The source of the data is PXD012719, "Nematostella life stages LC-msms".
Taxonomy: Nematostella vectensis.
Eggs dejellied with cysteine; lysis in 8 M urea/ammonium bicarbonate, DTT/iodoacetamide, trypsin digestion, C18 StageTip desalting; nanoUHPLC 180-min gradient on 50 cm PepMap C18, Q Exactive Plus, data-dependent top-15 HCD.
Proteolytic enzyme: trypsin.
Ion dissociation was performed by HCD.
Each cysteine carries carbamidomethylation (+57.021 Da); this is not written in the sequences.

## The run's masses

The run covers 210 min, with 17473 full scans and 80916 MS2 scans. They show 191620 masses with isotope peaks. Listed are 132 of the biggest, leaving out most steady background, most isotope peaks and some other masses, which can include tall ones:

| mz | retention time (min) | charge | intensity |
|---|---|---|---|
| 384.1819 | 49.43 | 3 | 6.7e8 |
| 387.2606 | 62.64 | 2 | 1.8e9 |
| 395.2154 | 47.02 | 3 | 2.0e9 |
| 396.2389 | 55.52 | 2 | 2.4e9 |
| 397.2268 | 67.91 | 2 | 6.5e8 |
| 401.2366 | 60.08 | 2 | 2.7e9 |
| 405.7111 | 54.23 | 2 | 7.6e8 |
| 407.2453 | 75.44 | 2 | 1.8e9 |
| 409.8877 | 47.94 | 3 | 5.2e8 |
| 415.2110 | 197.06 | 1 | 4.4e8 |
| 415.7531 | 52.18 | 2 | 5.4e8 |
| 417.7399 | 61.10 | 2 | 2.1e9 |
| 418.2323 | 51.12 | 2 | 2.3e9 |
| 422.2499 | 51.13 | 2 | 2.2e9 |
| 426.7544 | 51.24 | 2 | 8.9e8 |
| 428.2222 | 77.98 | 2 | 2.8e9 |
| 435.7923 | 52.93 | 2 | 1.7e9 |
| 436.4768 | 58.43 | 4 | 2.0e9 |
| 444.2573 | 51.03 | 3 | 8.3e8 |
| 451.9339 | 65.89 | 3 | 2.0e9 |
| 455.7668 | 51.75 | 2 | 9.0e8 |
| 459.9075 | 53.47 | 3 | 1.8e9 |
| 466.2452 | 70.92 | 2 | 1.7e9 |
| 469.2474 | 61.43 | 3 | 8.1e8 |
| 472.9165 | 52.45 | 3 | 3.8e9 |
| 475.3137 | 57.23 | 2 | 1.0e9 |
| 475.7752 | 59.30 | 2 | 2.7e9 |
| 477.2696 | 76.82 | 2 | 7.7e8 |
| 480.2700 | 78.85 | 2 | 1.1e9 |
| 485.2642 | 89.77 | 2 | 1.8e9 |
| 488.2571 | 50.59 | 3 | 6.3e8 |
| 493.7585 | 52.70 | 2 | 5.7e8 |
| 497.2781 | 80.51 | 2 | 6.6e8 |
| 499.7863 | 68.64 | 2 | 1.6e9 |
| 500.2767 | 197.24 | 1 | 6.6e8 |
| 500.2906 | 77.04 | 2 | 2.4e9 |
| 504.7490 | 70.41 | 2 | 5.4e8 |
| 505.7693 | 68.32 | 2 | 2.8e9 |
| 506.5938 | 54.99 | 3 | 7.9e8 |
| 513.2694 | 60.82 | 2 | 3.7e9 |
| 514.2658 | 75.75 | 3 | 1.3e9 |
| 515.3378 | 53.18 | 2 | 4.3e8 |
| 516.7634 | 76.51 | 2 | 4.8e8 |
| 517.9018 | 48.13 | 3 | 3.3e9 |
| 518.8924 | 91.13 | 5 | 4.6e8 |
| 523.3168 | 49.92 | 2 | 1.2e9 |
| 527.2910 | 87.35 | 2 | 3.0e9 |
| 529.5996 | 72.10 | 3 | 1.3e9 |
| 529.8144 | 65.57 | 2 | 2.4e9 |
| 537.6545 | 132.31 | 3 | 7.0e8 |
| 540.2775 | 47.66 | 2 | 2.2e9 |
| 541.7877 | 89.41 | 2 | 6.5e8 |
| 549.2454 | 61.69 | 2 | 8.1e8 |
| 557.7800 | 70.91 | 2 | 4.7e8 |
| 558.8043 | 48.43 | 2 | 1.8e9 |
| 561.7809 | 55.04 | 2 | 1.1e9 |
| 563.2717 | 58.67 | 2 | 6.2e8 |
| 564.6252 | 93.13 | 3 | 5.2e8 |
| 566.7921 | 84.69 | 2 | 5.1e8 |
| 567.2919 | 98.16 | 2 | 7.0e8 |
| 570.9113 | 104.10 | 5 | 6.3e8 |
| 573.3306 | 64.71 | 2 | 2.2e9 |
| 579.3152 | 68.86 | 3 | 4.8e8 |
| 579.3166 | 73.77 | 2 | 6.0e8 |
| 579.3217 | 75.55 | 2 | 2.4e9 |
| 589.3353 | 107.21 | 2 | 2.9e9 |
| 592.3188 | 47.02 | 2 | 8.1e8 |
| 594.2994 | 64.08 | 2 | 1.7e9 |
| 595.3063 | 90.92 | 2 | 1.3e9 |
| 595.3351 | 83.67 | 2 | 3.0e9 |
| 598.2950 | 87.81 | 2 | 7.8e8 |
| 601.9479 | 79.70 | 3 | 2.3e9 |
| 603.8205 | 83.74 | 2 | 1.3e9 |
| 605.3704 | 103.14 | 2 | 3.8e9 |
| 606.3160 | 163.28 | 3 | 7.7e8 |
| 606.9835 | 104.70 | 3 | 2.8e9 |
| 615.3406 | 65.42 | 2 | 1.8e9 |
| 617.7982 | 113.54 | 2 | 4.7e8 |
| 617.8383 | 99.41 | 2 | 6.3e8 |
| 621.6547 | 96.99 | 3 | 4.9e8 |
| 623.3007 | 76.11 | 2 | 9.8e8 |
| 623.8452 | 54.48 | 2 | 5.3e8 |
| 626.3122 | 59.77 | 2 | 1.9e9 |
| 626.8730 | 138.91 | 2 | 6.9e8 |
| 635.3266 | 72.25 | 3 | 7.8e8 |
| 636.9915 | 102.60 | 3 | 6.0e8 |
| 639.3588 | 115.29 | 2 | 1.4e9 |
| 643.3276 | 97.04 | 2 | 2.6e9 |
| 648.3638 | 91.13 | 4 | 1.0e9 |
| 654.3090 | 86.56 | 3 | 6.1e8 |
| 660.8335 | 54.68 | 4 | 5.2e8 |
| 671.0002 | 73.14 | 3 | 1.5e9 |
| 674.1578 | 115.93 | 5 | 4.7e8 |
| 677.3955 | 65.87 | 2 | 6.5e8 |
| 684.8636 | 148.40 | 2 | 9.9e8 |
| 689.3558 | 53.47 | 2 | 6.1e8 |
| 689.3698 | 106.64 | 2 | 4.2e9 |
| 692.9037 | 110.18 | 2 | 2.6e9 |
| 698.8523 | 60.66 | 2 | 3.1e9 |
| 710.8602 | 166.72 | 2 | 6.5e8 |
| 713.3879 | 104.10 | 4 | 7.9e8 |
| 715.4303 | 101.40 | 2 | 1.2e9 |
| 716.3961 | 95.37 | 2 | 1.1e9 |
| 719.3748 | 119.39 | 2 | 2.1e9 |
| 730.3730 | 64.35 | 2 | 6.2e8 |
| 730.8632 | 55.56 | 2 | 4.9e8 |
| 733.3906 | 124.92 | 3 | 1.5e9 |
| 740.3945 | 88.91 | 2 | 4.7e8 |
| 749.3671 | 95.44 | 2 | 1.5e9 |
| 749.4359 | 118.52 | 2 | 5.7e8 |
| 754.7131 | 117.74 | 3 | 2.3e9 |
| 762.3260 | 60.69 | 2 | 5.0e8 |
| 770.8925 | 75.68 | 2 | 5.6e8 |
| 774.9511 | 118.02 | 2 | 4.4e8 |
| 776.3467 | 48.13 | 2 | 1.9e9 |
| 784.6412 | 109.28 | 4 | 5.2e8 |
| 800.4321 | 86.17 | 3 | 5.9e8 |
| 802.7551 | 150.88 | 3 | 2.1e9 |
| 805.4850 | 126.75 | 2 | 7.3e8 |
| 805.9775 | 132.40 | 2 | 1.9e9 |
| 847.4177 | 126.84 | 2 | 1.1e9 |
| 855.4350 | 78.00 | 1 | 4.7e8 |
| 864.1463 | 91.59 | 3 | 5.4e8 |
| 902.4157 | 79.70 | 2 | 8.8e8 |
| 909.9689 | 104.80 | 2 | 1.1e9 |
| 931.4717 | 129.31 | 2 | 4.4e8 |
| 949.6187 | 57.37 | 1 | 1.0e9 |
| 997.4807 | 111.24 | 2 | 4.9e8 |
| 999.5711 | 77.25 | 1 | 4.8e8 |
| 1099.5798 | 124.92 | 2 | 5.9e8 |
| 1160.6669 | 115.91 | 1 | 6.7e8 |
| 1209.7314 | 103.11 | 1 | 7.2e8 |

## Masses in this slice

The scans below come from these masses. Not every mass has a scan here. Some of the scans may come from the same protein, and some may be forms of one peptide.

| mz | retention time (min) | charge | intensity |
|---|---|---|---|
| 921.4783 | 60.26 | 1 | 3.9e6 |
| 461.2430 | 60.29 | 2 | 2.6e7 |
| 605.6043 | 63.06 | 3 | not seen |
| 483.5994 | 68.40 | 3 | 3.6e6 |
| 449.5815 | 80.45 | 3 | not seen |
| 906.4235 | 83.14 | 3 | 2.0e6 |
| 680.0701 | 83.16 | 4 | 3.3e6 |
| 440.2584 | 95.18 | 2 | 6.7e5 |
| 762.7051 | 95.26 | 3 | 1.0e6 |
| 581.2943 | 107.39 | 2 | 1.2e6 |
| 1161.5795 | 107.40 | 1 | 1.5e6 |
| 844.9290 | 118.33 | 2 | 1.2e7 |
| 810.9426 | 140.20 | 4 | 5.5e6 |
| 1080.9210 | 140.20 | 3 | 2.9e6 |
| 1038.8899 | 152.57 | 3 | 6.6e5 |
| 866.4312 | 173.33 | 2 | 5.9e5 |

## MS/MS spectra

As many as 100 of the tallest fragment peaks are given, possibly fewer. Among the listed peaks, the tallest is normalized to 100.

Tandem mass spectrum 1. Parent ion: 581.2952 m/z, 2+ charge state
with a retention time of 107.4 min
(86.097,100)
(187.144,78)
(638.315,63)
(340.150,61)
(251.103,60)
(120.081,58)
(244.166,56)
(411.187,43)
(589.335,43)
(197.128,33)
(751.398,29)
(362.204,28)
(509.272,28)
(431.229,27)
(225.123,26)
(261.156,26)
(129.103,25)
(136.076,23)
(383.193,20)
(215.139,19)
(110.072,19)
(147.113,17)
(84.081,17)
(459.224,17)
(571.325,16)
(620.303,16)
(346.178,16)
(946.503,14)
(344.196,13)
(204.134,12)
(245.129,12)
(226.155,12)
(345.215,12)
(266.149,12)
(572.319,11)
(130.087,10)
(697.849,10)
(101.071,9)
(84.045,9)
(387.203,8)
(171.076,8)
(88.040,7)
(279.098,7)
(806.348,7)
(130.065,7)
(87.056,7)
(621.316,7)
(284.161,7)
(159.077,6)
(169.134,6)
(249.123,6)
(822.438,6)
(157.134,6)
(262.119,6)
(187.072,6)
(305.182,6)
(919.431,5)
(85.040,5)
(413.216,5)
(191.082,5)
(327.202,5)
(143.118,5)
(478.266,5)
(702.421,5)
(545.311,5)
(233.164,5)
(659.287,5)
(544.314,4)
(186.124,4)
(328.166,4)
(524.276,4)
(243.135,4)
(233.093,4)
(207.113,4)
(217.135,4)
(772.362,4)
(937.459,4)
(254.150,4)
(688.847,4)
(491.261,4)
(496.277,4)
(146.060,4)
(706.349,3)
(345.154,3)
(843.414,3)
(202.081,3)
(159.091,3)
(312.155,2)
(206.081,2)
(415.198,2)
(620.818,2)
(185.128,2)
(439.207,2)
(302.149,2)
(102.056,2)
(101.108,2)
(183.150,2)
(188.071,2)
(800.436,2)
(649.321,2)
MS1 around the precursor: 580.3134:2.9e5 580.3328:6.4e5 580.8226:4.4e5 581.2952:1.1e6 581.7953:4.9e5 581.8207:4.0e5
Peptide call: [Gln->pyro-Glu]-QIDAIEFTGGK (99%)
Peak annotations: 84.045: a1+, 84.081: imm. K-NH3, 86.097: imm. L/I, 88.040: imm. D, 101.071: imm. Q, 101.108: imm. K, 102.056: imm. E, 120.081: imm. F, 129.103: y1-H2O+, 130.087: y1-NH3+, 147.113: y1+, 157.134: internal-AI-CO, 159.077: internal-TG, 185.128: internal-AI, 186.124: y2-H2O+, 187.072: internal-DA, 197.128: a2+, 204.134: y2+, 207.113: b2-H2O+, 215.139: internal-IE-CO, 225.123: b2+, 243.135: internal-IE, 249.123: internal-FT, 261.156: y3+, 312.155: a3+, 340.150: b3+, 344.196: y4-H2O+, 362.204: y4+, 383.193: a4+, 411.187: b4+, 491.261: y5-H2O+, 496.277: a5+, 509.272: y5+, 524.276: b5+, 620.303: y6-H2O+, 638.315: y6+, 751.398: y7+, 822.438: y8+, 937.459: y9+

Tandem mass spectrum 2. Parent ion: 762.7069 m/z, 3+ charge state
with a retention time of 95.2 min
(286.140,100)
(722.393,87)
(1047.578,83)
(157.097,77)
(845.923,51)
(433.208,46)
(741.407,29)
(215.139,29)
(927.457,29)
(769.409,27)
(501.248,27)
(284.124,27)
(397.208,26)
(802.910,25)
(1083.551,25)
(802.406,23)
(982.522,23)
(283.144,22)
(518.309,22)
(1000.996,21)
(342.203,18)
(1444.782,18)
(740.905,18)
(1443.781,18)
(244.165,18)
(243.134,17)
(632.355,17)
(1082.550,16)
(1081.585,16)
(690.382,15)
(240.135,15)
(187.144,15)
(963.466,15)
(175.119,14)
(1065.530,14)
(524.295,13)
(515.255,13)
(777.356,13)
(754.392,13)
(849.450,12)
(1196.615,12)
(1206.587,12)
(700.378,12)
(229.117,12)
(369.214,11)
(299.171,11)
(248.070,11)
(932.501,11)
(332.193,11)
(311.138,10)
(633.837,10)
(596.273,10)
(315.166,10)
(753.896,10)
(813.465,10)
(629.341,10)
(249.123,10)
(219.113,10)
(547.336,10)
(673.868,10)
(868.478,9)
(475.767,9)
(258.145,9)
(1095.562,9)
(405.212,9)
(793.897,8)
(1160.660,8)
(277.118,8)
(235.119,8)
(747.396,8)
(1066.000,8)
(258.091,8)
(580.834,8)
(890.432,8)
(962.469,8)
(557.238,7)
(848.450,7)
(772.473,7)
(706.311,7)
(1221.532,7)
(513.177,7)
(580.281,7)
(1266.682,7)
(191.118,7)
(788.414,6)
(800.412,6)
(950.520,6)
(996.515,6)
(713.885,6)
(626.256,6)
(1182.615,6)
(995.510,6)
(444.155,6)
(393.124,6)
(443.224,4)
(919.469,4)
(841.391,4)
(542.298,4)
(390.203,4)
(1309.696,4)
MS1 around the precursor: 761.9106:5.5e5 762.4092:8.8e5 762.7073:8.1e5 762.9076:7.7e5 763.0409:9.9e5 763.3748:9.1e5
Peptide call: [Carbamyl]-LEFYSCPGEIPHLAKPCPK (90%)
Peak annotations: 157.097: b1+, 215.139: internal-EI-CO, 235.119: internal-PH, 243.134: internal-EI, 244.165: y2+, 248.070: internal-SC, 249.123: internal-EF-CO, 258.091: internal-CP, 258.145: a2+, 277.118: internal-EF, 283.144: internal-FY-CO, 284.124: internal-PGE, 286.140: b2+, 311.138: internal-FY, 397.208: internal-PGEI, 405.212: a3+, 433.208: b3+, 444.155: internal-CPGE, 475.767: y8++, 501.248: y4+, 524.295: y9++, 547.336: internal-PHLAK, 580.834: y10++, 596.273: b4+, 629.341: y5+, 673.868: y12++, 700.378: y6+, 713.885: y13-NH3++, 722.393: y13++, 793.897: y14-NH3++, 802.406: y14++, 802.910: y14++ isotope, 813.465: y7+, 845.923: y15++, 927.457: y16++, 950.520: y8+, 1000.996: y17++, 1047.578: y9+, 1160.660: y10+, 1221.532: b10-H2O+, 1443.781: y13+, 1444.782: y13+ isotope

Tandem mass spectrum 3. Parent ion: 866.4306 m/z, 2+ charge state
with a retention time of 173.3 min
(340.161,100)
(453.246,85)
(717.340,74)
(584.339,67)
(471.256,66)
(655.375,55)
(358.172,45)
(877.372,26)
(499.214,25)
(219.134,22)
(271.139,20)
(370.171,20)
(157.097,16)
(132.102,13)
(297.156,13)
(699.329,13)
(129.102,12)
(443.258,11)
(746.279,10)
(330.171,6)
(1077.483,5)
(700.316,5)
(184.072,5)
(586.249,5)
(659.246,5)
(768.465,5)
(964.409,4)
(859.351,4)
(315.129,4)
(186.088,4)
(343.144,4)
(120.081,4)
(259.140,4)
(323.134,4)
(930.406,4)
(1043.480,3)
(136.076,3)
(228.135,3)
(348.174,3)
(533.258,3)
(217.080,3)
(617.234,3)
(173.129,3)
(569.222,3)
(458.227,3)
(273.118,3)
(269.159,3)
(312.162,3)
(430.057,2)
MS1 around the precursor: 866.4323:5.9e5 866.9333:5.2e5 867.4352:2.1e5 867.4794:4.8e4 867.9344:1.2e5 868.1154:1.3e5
Peptide call: [Carbamyl]-LNSILALSCPSGQESL (90%)
Peak annotations: 129.102: a1+, 132.102: y1+, 157.097: b1+, 186.088: internal-GQ, 217.080: internal-ES, 219.134: y2+, 271.139: b2+, 273.118: internal-SGQ, 315.129: internal-GQE, 340.161: b3-H2O+, 348.174: y3+, 358.172: b3+, 370.171: internal-PSGQ, 443.258: a4+, 453.246: b4-H2O+, 458.227: y4-H2O+, 471.256: b4+, 499.214: internal-PSGQE, 533.258: y5+, 584.339: b5+, 586.249: internal-PSGQES, 655.375: b6+, 699.329: y7-H2O+, 700.316: y7-NH3+, 717.340: y7+, 768.465: b7+, 859.351: y8-H2O+, 877.372: y8+, 964.409: y9+, 1077.483: y10+

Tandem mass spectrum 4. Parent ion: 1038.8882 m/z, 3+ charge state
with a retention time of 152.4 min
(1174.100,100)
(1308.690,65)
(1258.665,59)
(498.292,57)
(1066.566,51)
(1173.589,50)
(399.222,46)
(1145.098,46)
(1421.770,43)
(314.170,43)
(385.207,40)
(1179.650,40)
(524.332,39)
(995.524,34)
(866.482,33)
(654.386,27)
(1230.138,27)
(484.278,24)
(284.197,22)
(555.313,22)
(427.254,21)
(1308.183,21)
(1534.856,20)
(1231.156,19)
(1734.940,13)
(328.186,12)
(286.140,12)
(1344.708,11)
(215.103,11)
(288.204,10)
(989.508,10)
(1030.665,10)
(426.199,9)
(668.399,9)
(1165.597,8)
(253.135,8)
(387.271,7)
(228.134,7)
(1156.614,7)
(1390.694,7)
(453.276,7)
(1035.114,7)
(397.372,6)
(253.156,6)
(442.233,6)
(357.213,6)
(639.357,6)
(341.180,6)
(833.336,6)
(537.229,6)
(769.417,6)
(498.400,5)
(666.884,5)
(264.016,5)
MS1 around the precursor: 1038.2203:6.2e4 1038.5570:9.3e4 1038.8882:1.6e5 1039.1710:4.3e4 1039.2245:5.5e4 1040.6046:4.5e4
Peptide call: VDVIAVGIGPDVNEAELLEIAEGGLDHVIR isolated at M+2 (99%)
Peak annotations: 215.103: b2+, 228.134: internal-AVG, 284.197: internal-VIA, 286.140: internal-GLD, 288.204: y2+, 314.170: b3+, 328.186: internal-DVI, 387.271: y3+, 399.222: internal-DVIA, 426.199: internal-PDVN, 427.254: b4+, 498.292: b5+, 524.332: y4+, 639.357: y5+, 654.386: b7+, 866.482: y8+, 989.508: y18++, 995.524: y9+, 1066.566: y10+, 1145.098: y21++, 1173.589: y22++, 1174.100: y22++ isotope, 1179.650: y11+, 1230.138: y23++, 1258.665: y24++, 1308.183: y25++, 1308.690: y12+, 1421.770: y13+, 1534.856: y14+, 1734.940: y16+

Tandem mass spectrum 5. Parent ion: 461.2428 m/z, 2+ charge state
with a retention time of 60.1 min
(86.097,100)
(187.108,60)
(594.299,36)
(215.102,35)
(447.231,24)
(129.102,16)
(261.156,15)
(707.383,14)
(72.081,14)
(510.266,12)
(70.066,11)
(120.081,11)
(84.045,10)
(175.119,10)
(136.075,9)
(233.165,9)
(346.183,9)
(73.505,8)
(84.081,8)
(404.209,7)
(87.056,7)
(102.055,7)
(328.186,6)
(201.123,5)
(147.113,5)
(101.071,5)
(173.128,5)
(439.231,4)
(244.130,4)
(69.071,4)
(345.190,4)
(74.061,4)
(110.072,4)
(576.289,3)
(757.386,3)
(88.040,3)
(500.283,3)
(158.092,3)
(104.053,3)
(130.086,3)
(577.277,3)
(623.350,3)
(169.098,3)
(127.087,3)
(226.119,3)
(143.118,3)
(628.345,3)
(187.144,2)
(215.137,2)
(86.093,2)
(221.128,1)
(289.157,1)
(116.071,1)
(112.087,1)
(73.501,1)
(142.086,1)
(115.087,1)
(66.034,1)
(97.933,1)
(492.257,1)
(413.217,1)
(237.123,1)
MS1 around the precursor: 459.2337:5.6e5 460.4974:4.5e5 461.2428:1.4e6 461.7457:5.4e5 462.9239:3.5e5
Peptide call: DVIFTGNR (99%)
Peak annotations: 72.081: imm. V, 74.061: imm. T, 86.097: imm. L/I, 87.056: imm. N, 88.040: a1+, 112.087: imm. R-NH3, 120.081: imm. F, 158.092: y1-NH3+, 175.119: y1+, 187.108: a2+, 215.102: b2+, 328.186: b3+, 345.190: y6-H2O++, 346.183: y3+, 447.231: y4+, 576.289: y5-H2O+, 577.277: y5-NH3+, 594.299: y5+, 707.383: y6+

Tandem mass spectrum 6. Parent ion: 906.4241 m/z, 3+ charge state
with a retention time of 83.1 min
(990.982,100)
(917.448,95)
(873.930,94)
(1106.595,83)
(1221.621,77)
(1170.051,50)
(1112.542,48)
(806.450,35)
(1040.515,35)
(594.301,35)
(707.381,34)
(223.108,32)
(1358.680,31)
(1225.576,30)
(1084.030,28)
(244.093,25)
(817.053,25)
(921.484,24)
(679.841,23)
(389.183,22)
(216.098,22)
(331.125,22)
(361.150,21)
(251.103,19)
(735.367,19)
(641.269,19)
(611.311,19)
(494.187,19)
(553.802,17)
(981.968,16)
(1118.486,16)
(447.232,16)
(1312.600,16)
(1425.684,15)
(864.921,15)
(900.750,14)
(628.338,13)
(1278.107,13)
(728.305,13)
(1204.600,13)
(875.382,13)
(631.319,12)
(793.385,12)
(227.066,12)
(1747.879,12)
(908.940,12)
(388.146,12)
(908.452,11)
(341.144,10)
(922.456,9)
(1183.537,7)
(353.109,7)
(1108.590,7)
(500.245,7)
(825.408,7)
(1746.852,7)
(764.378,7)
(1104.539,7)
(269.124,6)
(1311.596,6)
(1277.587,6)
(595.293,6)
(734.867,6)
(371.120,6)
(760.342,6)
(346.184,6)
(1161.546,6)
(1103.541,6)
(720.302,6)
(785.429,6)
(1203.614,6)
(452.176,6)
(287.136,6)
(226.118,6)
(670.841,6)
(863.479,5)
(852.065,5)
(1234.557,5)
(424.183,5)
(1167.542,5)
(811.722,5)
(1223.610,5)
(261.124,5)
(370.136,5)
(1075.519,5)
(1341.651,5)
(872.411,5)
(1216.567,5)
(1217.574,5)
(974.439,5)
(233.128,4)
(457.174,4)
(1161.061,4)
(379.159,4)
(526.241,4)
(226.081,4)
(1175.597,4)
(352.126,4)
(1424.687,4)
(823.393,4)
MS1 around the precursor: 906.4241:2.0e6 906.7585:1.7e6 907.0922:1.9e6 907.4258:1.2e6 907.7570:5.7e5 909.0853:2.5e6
Relative to scan 5, the neutral mass is about 1795.78 Da heavier. The peaks in common include scan 5's y3+, y4+, y5+ and y6+.
Peptide call: YSQDGSVFSPYQHN[Deamidated]GKDVIFTGNR (99%)
Peak annotations: 216.098: internal-SQ, 223.108: a2+, 233.128: internal-PY-CO, 244.093: internal-QD, 251.103: b2+, 261.124: internal-PY, 331.125: internal-SQD, 346.184: y3+, 361.150: b3-H2O+, 379.159: b3+, 388.146: internal-SQDG, 389.183: internal-PYQ, 447.232: y4+, 494.187: b4+, 526.241: internal-PYQH, 553.802: y10++, 594.301: y5+, 611.311: y11++, 641.269: internal-PYQHN[Deamidated], 670.841: y12-H2O++, 679.841: y12++, 707.381: y6+, 734.867: y13-H2O++, 806.450: y7+, 825.408: y14++, 852.065: y23+++, 864.921: y15-H2O++, 873.930: y15++, 900.750: precursor-NH3+++, 908.940: y16-NH3++, 917.448: y16++, 921.484: y8+, 981.968: y17-H2O++, 990.982: y17++, 1040.515: y18++, 1075.519: y19-NH3++, 1084.030: y19++, 1103.541: y20-H2O++, 1106.595: y10+, 1112.542: y20++, 1161.546: y21-NH3++, 1170.051: y21++, 1203.614: y11-H2O+, 1204.600: y11-NH3+, 1221.621: y11+, 1225.576: y22-NH3++, 1341.651: y12-NH3+, 1358.680: y12+, 1746.852: y15+

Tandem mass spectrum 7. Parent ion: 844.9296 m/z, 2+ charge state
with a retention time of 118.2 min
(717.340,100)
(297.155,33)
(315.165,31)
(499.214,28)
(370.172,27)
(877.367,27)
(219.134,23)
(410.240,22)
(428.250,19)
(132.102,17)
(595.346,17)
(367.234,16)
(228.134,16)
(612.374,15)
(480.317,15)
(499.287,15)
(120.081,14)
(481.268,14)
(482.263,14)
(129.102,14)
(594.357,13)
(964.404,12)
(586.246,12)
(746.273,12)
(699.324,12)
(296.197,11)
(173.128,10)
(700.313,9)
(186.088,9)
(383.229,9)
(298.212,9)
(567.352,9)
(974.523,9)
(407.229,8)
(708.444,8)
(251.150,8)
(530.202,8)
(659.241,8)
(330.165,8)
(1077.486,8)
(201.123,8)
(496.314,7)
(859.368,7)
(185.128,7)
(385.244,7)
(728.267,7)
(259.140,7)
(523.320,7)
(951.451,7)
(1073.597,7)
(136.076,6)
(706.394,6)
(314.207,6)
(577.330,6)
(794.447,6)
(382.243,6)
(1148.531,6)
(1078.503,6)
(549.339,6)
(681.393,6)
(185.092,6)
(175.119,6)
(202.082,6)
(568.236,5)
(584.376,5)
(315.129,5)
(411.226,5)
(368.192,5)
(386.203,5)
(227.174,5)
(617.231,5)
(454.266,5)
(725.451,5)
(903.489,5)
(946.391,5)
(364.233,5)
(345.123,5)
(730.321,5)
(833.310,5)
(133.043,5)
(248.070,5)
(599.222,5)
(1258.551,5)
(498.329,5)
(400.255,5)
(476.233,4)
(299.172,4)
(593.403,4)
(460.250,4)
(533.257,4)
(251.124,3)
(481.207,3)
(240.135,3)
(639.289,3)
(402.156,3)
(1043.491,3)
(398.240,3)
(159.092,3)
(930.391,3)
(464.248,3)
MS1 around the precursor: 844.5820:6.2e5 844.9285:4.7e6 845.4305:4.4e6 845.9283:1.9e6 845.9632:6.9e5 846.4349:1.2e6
Relative to scan 3, the neutral mass is about 43.00 Da lighter. The peaks in common include that scan's y1+, y2+, y5+, y7+, y8+, y9+ and y10+. Shifted by that mass: scan 3's b2+ to 228.134, b3+ to 315.165, b4+ to 428.250, b6+ to 612.374, b7+ to 725.451.
Peptide call: LNSILALSCPSGQESL (99%)
Peak annotations: 132.102: y1+, 133.043: imm. C(cam), 185.092: internal-PS, 185.128: internal-LA, 186.088: internal-GQ, 201.123: y2-H2O+, 202.082: internal-NS, 219.134: y2+, 227.174: internal-IL, 228.134: b2+, 248.070: internal-SC, 296.197: internal-SIL-H2O, 297.155: b3-H2O+, 298.212: internal-ILA, 314.207: internal-SIL, 315.129: internal-GQE, 315.165: b3+, 330.165: y3-H2O+, 345.123: internal-SCP, 370.172: internal-PSGQ, 385.244: internal-SILA, 400.255: a4+, 410.240: b4-H2O+, 411.226: b4-NH3+, 428.250: b4+, 476.233: y4+, 499.214: internal-PSGQE, 523.320: b5-H2O+, 533.257: y5+, 584.376: a6+, 586.246: internal-PSGQES, 594.357: b6-H2O+, 595.346: b6-NH3+, 612.374: b6+, 699.324: y7-H2O+, 700.313: y7-NH3+, 717.340: y7+, 725.451: b7+, 859.368: y8-H2O+, 877.367: y8+, 946.391: y9-H2O+, 964.404: y9+, 1077.486: y10+, 1148.531: y11+

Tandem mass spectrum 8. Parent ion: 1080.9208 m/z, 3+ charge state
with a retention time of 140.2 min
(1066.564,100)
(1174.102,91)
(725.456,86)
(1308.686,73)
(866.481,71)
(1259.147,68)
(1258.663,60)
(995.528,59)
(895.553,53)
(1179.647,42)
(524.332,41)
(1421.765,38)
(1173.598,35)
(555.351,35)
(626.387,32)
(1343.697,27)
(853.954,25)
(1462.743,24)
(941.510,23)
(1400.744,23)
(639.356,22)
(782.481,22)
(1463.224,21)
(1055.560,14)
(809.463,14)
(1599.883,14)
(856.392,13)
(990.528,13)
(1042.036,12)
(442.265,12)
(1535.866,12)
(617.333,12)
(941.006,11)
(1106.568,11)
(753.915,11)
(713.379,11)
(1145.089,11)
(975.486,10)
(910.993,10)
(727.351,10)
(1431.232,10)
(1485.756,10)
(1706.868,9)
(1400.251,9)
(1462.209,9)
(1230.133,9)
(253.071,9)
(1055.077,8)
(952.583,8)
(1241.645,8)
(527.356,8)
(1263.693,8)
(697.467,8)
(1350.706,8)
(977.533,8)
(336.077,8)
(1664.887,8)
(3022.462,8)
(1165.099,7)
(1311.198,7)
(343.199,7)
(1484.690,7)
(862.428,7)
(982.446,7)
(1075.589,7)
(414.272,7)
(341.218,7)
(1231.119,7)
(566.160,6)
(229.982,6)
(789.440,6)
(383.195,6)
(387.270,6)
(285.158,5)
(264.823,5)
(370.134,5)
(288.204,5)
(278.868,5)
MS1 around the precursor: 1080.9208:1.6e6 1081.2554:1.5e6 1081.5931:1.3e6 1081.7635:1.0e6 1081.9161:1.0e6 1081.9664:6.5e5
Peptide call: KVDVIAVGIGPDVNEAELLEIAEGGLDHVIR (99%)
Peak annotations: 288.204: y2+, 341.218: internal-IAVG, 343.199: b3+, 383.195: internal-IGPD, 387.270: y3+, 414.272: a4+, 442.265: b4+, 524.332: y4+, 527.356: a5+, 555.351: b5+, 626.387: b6+, 639.356: y5+, 725.456: b7+, 753.915: b15++, 782.481: b8+, 789.440: b16++, 809.463: y7+, 853.954: b17++, 866.481: y8+, 895.553: b9+, 952.583: b10+, 977.533: y9-H2O+, 995.528: y9+, 1066.564: y10+, 1145.089: y21++, 1165.099: y22-NH3++, 1173.598: y22++, 1174.102: y22++ isotope, 1179.647: y11+, 1230.133: y23++, 1258.663: y24++, 1308.686: y12+, 1343.697: y26++, 1350.706: b27-NH3++, 1400.251: y27++, 1400.744: y27++ isotope, 1421.765: y13+, 1706.868: b17+

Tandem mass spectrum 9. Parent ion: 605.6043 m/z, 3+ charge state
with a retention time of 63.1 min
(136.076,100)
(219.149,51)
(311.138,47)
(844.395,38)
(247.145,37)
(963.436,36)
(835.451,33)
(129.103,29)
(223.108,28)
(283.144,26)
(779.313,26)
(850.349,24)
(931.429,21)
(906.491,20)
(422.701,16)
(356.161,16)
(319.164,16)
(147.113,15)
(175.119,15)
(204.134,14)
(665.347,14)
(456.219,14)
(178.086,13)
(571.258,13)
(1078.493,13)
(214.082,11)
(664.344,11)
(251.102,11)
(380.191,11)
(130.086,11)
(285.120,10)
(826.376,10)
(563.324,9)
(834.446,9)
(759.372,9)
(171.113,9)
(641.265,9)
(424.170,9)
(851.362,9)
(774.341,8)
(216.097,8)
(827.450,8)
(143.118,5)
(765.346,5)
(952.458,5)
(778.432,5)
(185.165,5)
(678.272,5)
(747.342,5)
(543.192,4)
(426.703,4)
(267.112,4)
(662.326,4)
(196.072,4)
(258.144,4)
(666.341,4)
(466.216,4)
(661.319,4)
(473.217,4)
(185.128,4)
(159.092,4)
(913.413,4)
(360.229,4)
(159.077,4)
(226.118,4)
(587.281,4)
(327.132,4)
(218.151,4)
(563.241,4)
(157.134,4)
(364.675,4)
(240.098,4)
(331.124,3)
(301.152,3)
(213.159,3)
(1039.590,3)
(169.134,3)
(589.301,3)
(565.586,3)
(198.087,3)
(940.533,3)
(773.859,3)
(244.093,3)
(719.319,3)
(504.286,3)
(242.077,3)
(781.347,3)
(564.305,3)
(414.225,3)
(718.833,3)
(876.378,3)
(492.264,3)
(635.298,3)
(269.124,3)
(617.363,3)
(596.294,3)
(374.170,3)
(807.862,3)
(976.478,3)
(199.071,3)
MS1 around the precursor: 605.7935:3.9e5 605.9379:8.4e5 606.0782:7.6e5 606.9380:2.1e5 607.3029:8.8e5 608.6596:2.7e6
Against scan 6, this peptide measures about 902.46 Da lighter. Recurring here: scan 6's b2+. Shifted by that mass, divided by the ion's charge: scan 6's y10+ to 204.134 (y2+ here), y11+ to 319.164 (y3+ here), y12+ to 456.219 (y4+ here), y14++ to 374.170 (y6++ here), y15+ to 844.395 (y7+ here).
Peptide call: YSQDGSVFSPYQHN[Deamidated]GK (99%)
Peak annotations: 129.103: y1-H2O+, 130.086: y1-NH3+, 136.076: imm. Y, 147.113: y1+, 204.134: y2+, 223.108: a2+, 251.102: b2+, 301.152: y3-H2O+, 319.164: y3+, 331.124: internal-SQD, 374.170: y6++, 422.701: y7++, 456.219: y4+, 466.216: y8++, 641.265: internal-PYQHN[Deamidated], 661.319: y12++, 718.833: y13++, 747.342: y6+, 773.859: y14-H2O++, 774.341: y14-NH3++, 826.376: y15++, 844.395: y7+, 913.413: y8-H2O+, 931.429: y8+, 1078.493: y9+

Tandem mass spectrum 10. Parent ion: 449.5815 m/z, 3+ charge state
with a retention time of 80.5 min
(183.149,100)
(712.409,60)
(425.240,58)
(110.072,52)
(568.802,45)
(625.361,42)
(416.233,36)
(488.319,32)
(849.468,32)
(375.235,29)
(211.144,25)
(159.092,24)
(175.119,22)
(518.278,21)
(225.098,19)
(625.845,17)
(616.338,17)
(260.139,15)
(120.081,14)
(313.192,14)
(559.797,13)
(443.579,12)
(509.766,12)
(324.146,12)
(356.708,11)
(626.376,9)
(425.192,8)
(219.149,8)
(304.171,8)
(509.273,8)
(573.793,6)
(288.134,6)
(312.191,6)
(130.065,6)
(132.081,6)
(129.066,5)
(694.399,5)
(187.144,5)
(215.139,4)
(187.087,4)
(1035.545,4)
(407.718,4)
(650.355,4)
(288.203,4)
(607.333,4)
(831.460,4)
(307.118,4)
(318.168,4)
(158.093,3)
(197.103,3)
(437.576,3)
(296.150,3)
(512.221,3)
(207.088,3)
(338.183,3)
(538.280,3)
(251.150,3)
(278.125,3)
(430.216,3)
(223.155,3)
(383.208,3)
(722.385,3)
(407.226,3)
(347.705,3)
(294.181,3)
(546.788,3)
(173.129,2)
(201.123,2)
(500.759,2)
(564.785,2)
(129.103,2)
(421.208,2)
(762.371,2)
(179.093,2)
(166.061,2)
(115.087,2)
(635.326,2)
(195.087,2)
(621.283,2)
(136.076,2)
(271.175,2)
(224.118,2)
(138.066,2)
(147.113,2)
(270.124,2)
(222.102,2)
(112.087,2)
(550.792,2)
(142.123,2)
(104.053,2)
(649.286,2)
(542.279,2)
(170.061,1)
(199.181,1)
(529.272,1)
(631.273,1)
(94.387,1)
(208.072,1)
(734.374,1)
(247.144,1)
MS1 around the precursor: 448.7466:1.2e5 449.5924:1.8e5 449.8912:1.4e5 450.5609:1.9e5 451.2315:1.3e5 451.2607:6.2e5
Peptide call: PLTWHSHISLR (99%)
Peak annotations: 110.072: imm. H, 112.087: imm. R-NH3, 158.093: y1-NH3+, 159.092: imm. W, 173.129: internal-IS-CO, 175.119: y1+, 183.149: a2+, 187.144: internal-LT-CO, 197.103: internal-HS-CO, 201.123: internal-IS, 207.088: internal-HS-H2O, 211.144: b2+, 215.139: internal-LT, 223.155: internal-HI-CO, 225.098: internal-HS, 251.150: internal-HI, 260.139: internal-TW-CO, 270.124: internal-TW-H2O, 271.175: y2-NH3+, 288.134: internal-TW, 288.203: y2+, 294.181: b3-H2O+, 296.150: internal-WH-CO, 312.191: b3+, 313.192: y5++, 318.168: b5++, 324.146: internal-WH, 338.183: internal-SHI, 347.705: y6-H2O++, 356.708: y6++, 375.235: y3+, 416.233: y7-H2O++, 421.208: b7-H2O++, 425.192: internal-TWH, 425.240: y7++, 430.216: b7++, 443.579: precursor-H2O+++, 488.319: y4+, 509.273: y8-H2O++, 509.766: y8-NH3++, 512.221: internal-TWHS, 518.278: y8++, 538.280: internal-LTWH, 559.797: y9-H2O++, 568.802: y9++, 607.333: a5+, 616.338: y10-H2O++, 635.326: b5+, 694.399: y6-H2O+, 712.409: y6+, 831.460: y7-H2O+, 849.468: y7+, 1035.545: y8+

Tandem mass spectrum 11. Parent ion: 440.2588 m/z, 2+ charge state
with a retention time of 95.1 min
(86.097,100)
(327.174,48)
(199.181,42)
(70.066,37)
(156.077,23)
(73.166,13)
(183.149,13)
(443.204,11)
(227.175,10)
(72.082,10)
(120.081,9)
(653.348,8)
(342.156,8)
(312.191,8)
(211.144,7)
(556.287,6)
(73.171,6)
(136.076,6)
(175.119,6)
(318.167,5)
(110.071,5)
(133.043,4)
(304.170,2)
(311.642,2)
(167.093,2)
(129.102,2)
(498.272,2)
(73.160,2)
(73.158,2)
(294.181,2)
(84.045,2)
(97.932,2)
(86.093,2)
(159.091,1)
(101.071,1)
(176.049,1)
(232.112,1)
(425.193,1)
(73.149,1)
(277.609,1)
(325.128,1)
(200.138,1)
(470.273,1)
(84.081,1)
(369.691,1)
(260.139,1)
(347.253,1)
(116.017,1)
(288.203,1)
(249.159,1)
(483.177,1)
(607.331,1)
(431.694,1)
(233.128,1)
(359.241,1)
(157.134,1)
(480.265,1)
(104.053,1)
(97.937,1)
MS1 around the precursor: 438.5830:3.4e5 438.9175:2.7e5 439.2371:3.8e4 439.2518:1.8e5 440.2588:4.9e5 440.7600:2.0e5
Peptide call: LLPLTWH (98%)
Peak annotations: 70.066: imm. P, 86.097: imm. L/I, 110.071: imm. H, 156.077: y1+, 159.091: imm. W, 183.149: internal-LP-CO, 199.181: a2+, 211.144: internal-LP, 227.175: b2+, 294.181: internal-PLT-H2O, 312.191: internal-PLT, 318.167: y5-H2O++, 327.174: y5++, 342.156: y2+, 425.193: y3-H2O+, 443.204: y3+, 498.272: internal-PLTW, 556.287: y4+

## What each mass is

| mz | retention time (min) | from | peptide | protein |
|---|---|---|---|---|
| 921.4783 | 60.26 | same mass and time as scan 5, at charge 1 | DVIFTGNR | Uncharacterized protein (A7SV43) |
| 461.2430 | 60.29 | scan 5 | DVIFTGNR | Uncharacterized protein (A7SV43) |
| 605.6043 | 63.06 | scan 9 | YSQDGSVFSPYQHN[Deamidated]GK | Uncharacterized protein (A7SV43) |
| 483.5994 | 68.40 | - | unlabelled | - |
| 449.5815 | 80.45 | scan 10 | PLTWHSHISLR | Uncharacterized protein (A7SV43) |
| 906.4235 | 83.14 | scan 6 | YSQDGSVFSPYQHN[Deamidated]GKDVIFTGNR | Uncharacterized protein (A7SV43) |
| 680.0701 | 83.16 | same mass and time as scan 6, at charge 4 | YSQDGSVFSPYQHN[Deamidated]GKDVIFTGNR | Uncharacterized protein (A7SV43) |
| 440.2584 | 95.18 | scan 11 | LLPLTWH | Uncharacterized protein (A7SV43) |
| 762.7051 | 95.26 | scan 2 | [Carbamyl]-LEFYSCPGEIPHLAKPCPK | Uncharacterized protein (A7SV43) |
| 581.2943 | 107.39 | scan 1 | [Gln->pyro-Glu]-QIDAIEFTGGK | Uncharacterized protein (A7SV43) |
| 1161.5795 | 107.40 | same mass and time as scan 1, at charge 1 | [Gln->pyro-Glu]-QIDAIEFTGGK | Uncharacterized protein (A7SV43) |
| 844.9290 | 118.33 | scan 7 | LNSILALSCPSGQESL | Uncharacterized protein (A7SV43) |
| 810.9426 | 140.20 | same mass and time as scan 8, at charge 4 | KVDVIAVGIGPDVNEAELLEIAEGGLDHVIR | Uncharacterized protein (A7SV43) |
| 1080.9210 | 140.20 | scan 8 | KVDVIAVGIGPDVNEAELLEIAEGGLDHVIR | Uncharacterized protein (A7SV43) |
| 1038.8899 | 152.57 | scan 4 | VDVIAVGIGPDVNEAELLEIAEGGLDHVIR isolated at M+2 | Uncharacterized protein (A7SV43) |
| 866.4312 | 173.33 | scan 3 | [Carbamyl]-LNSILALSCPSGQESL | Uncharacterized protein (A7SV43) |

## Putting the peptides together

- Scans 1, 2, 3, 4, 5, 6, 7, 8, 9, 10 and 11: 10 peptides of Uncharacterized protein (NEMVEDRAFT_v1g247592, A7SV43). These scans cover residues 1057-1080, 1102-1133, 1202-1212, 1267-1297 and 1308-1323 of its 1323 residues.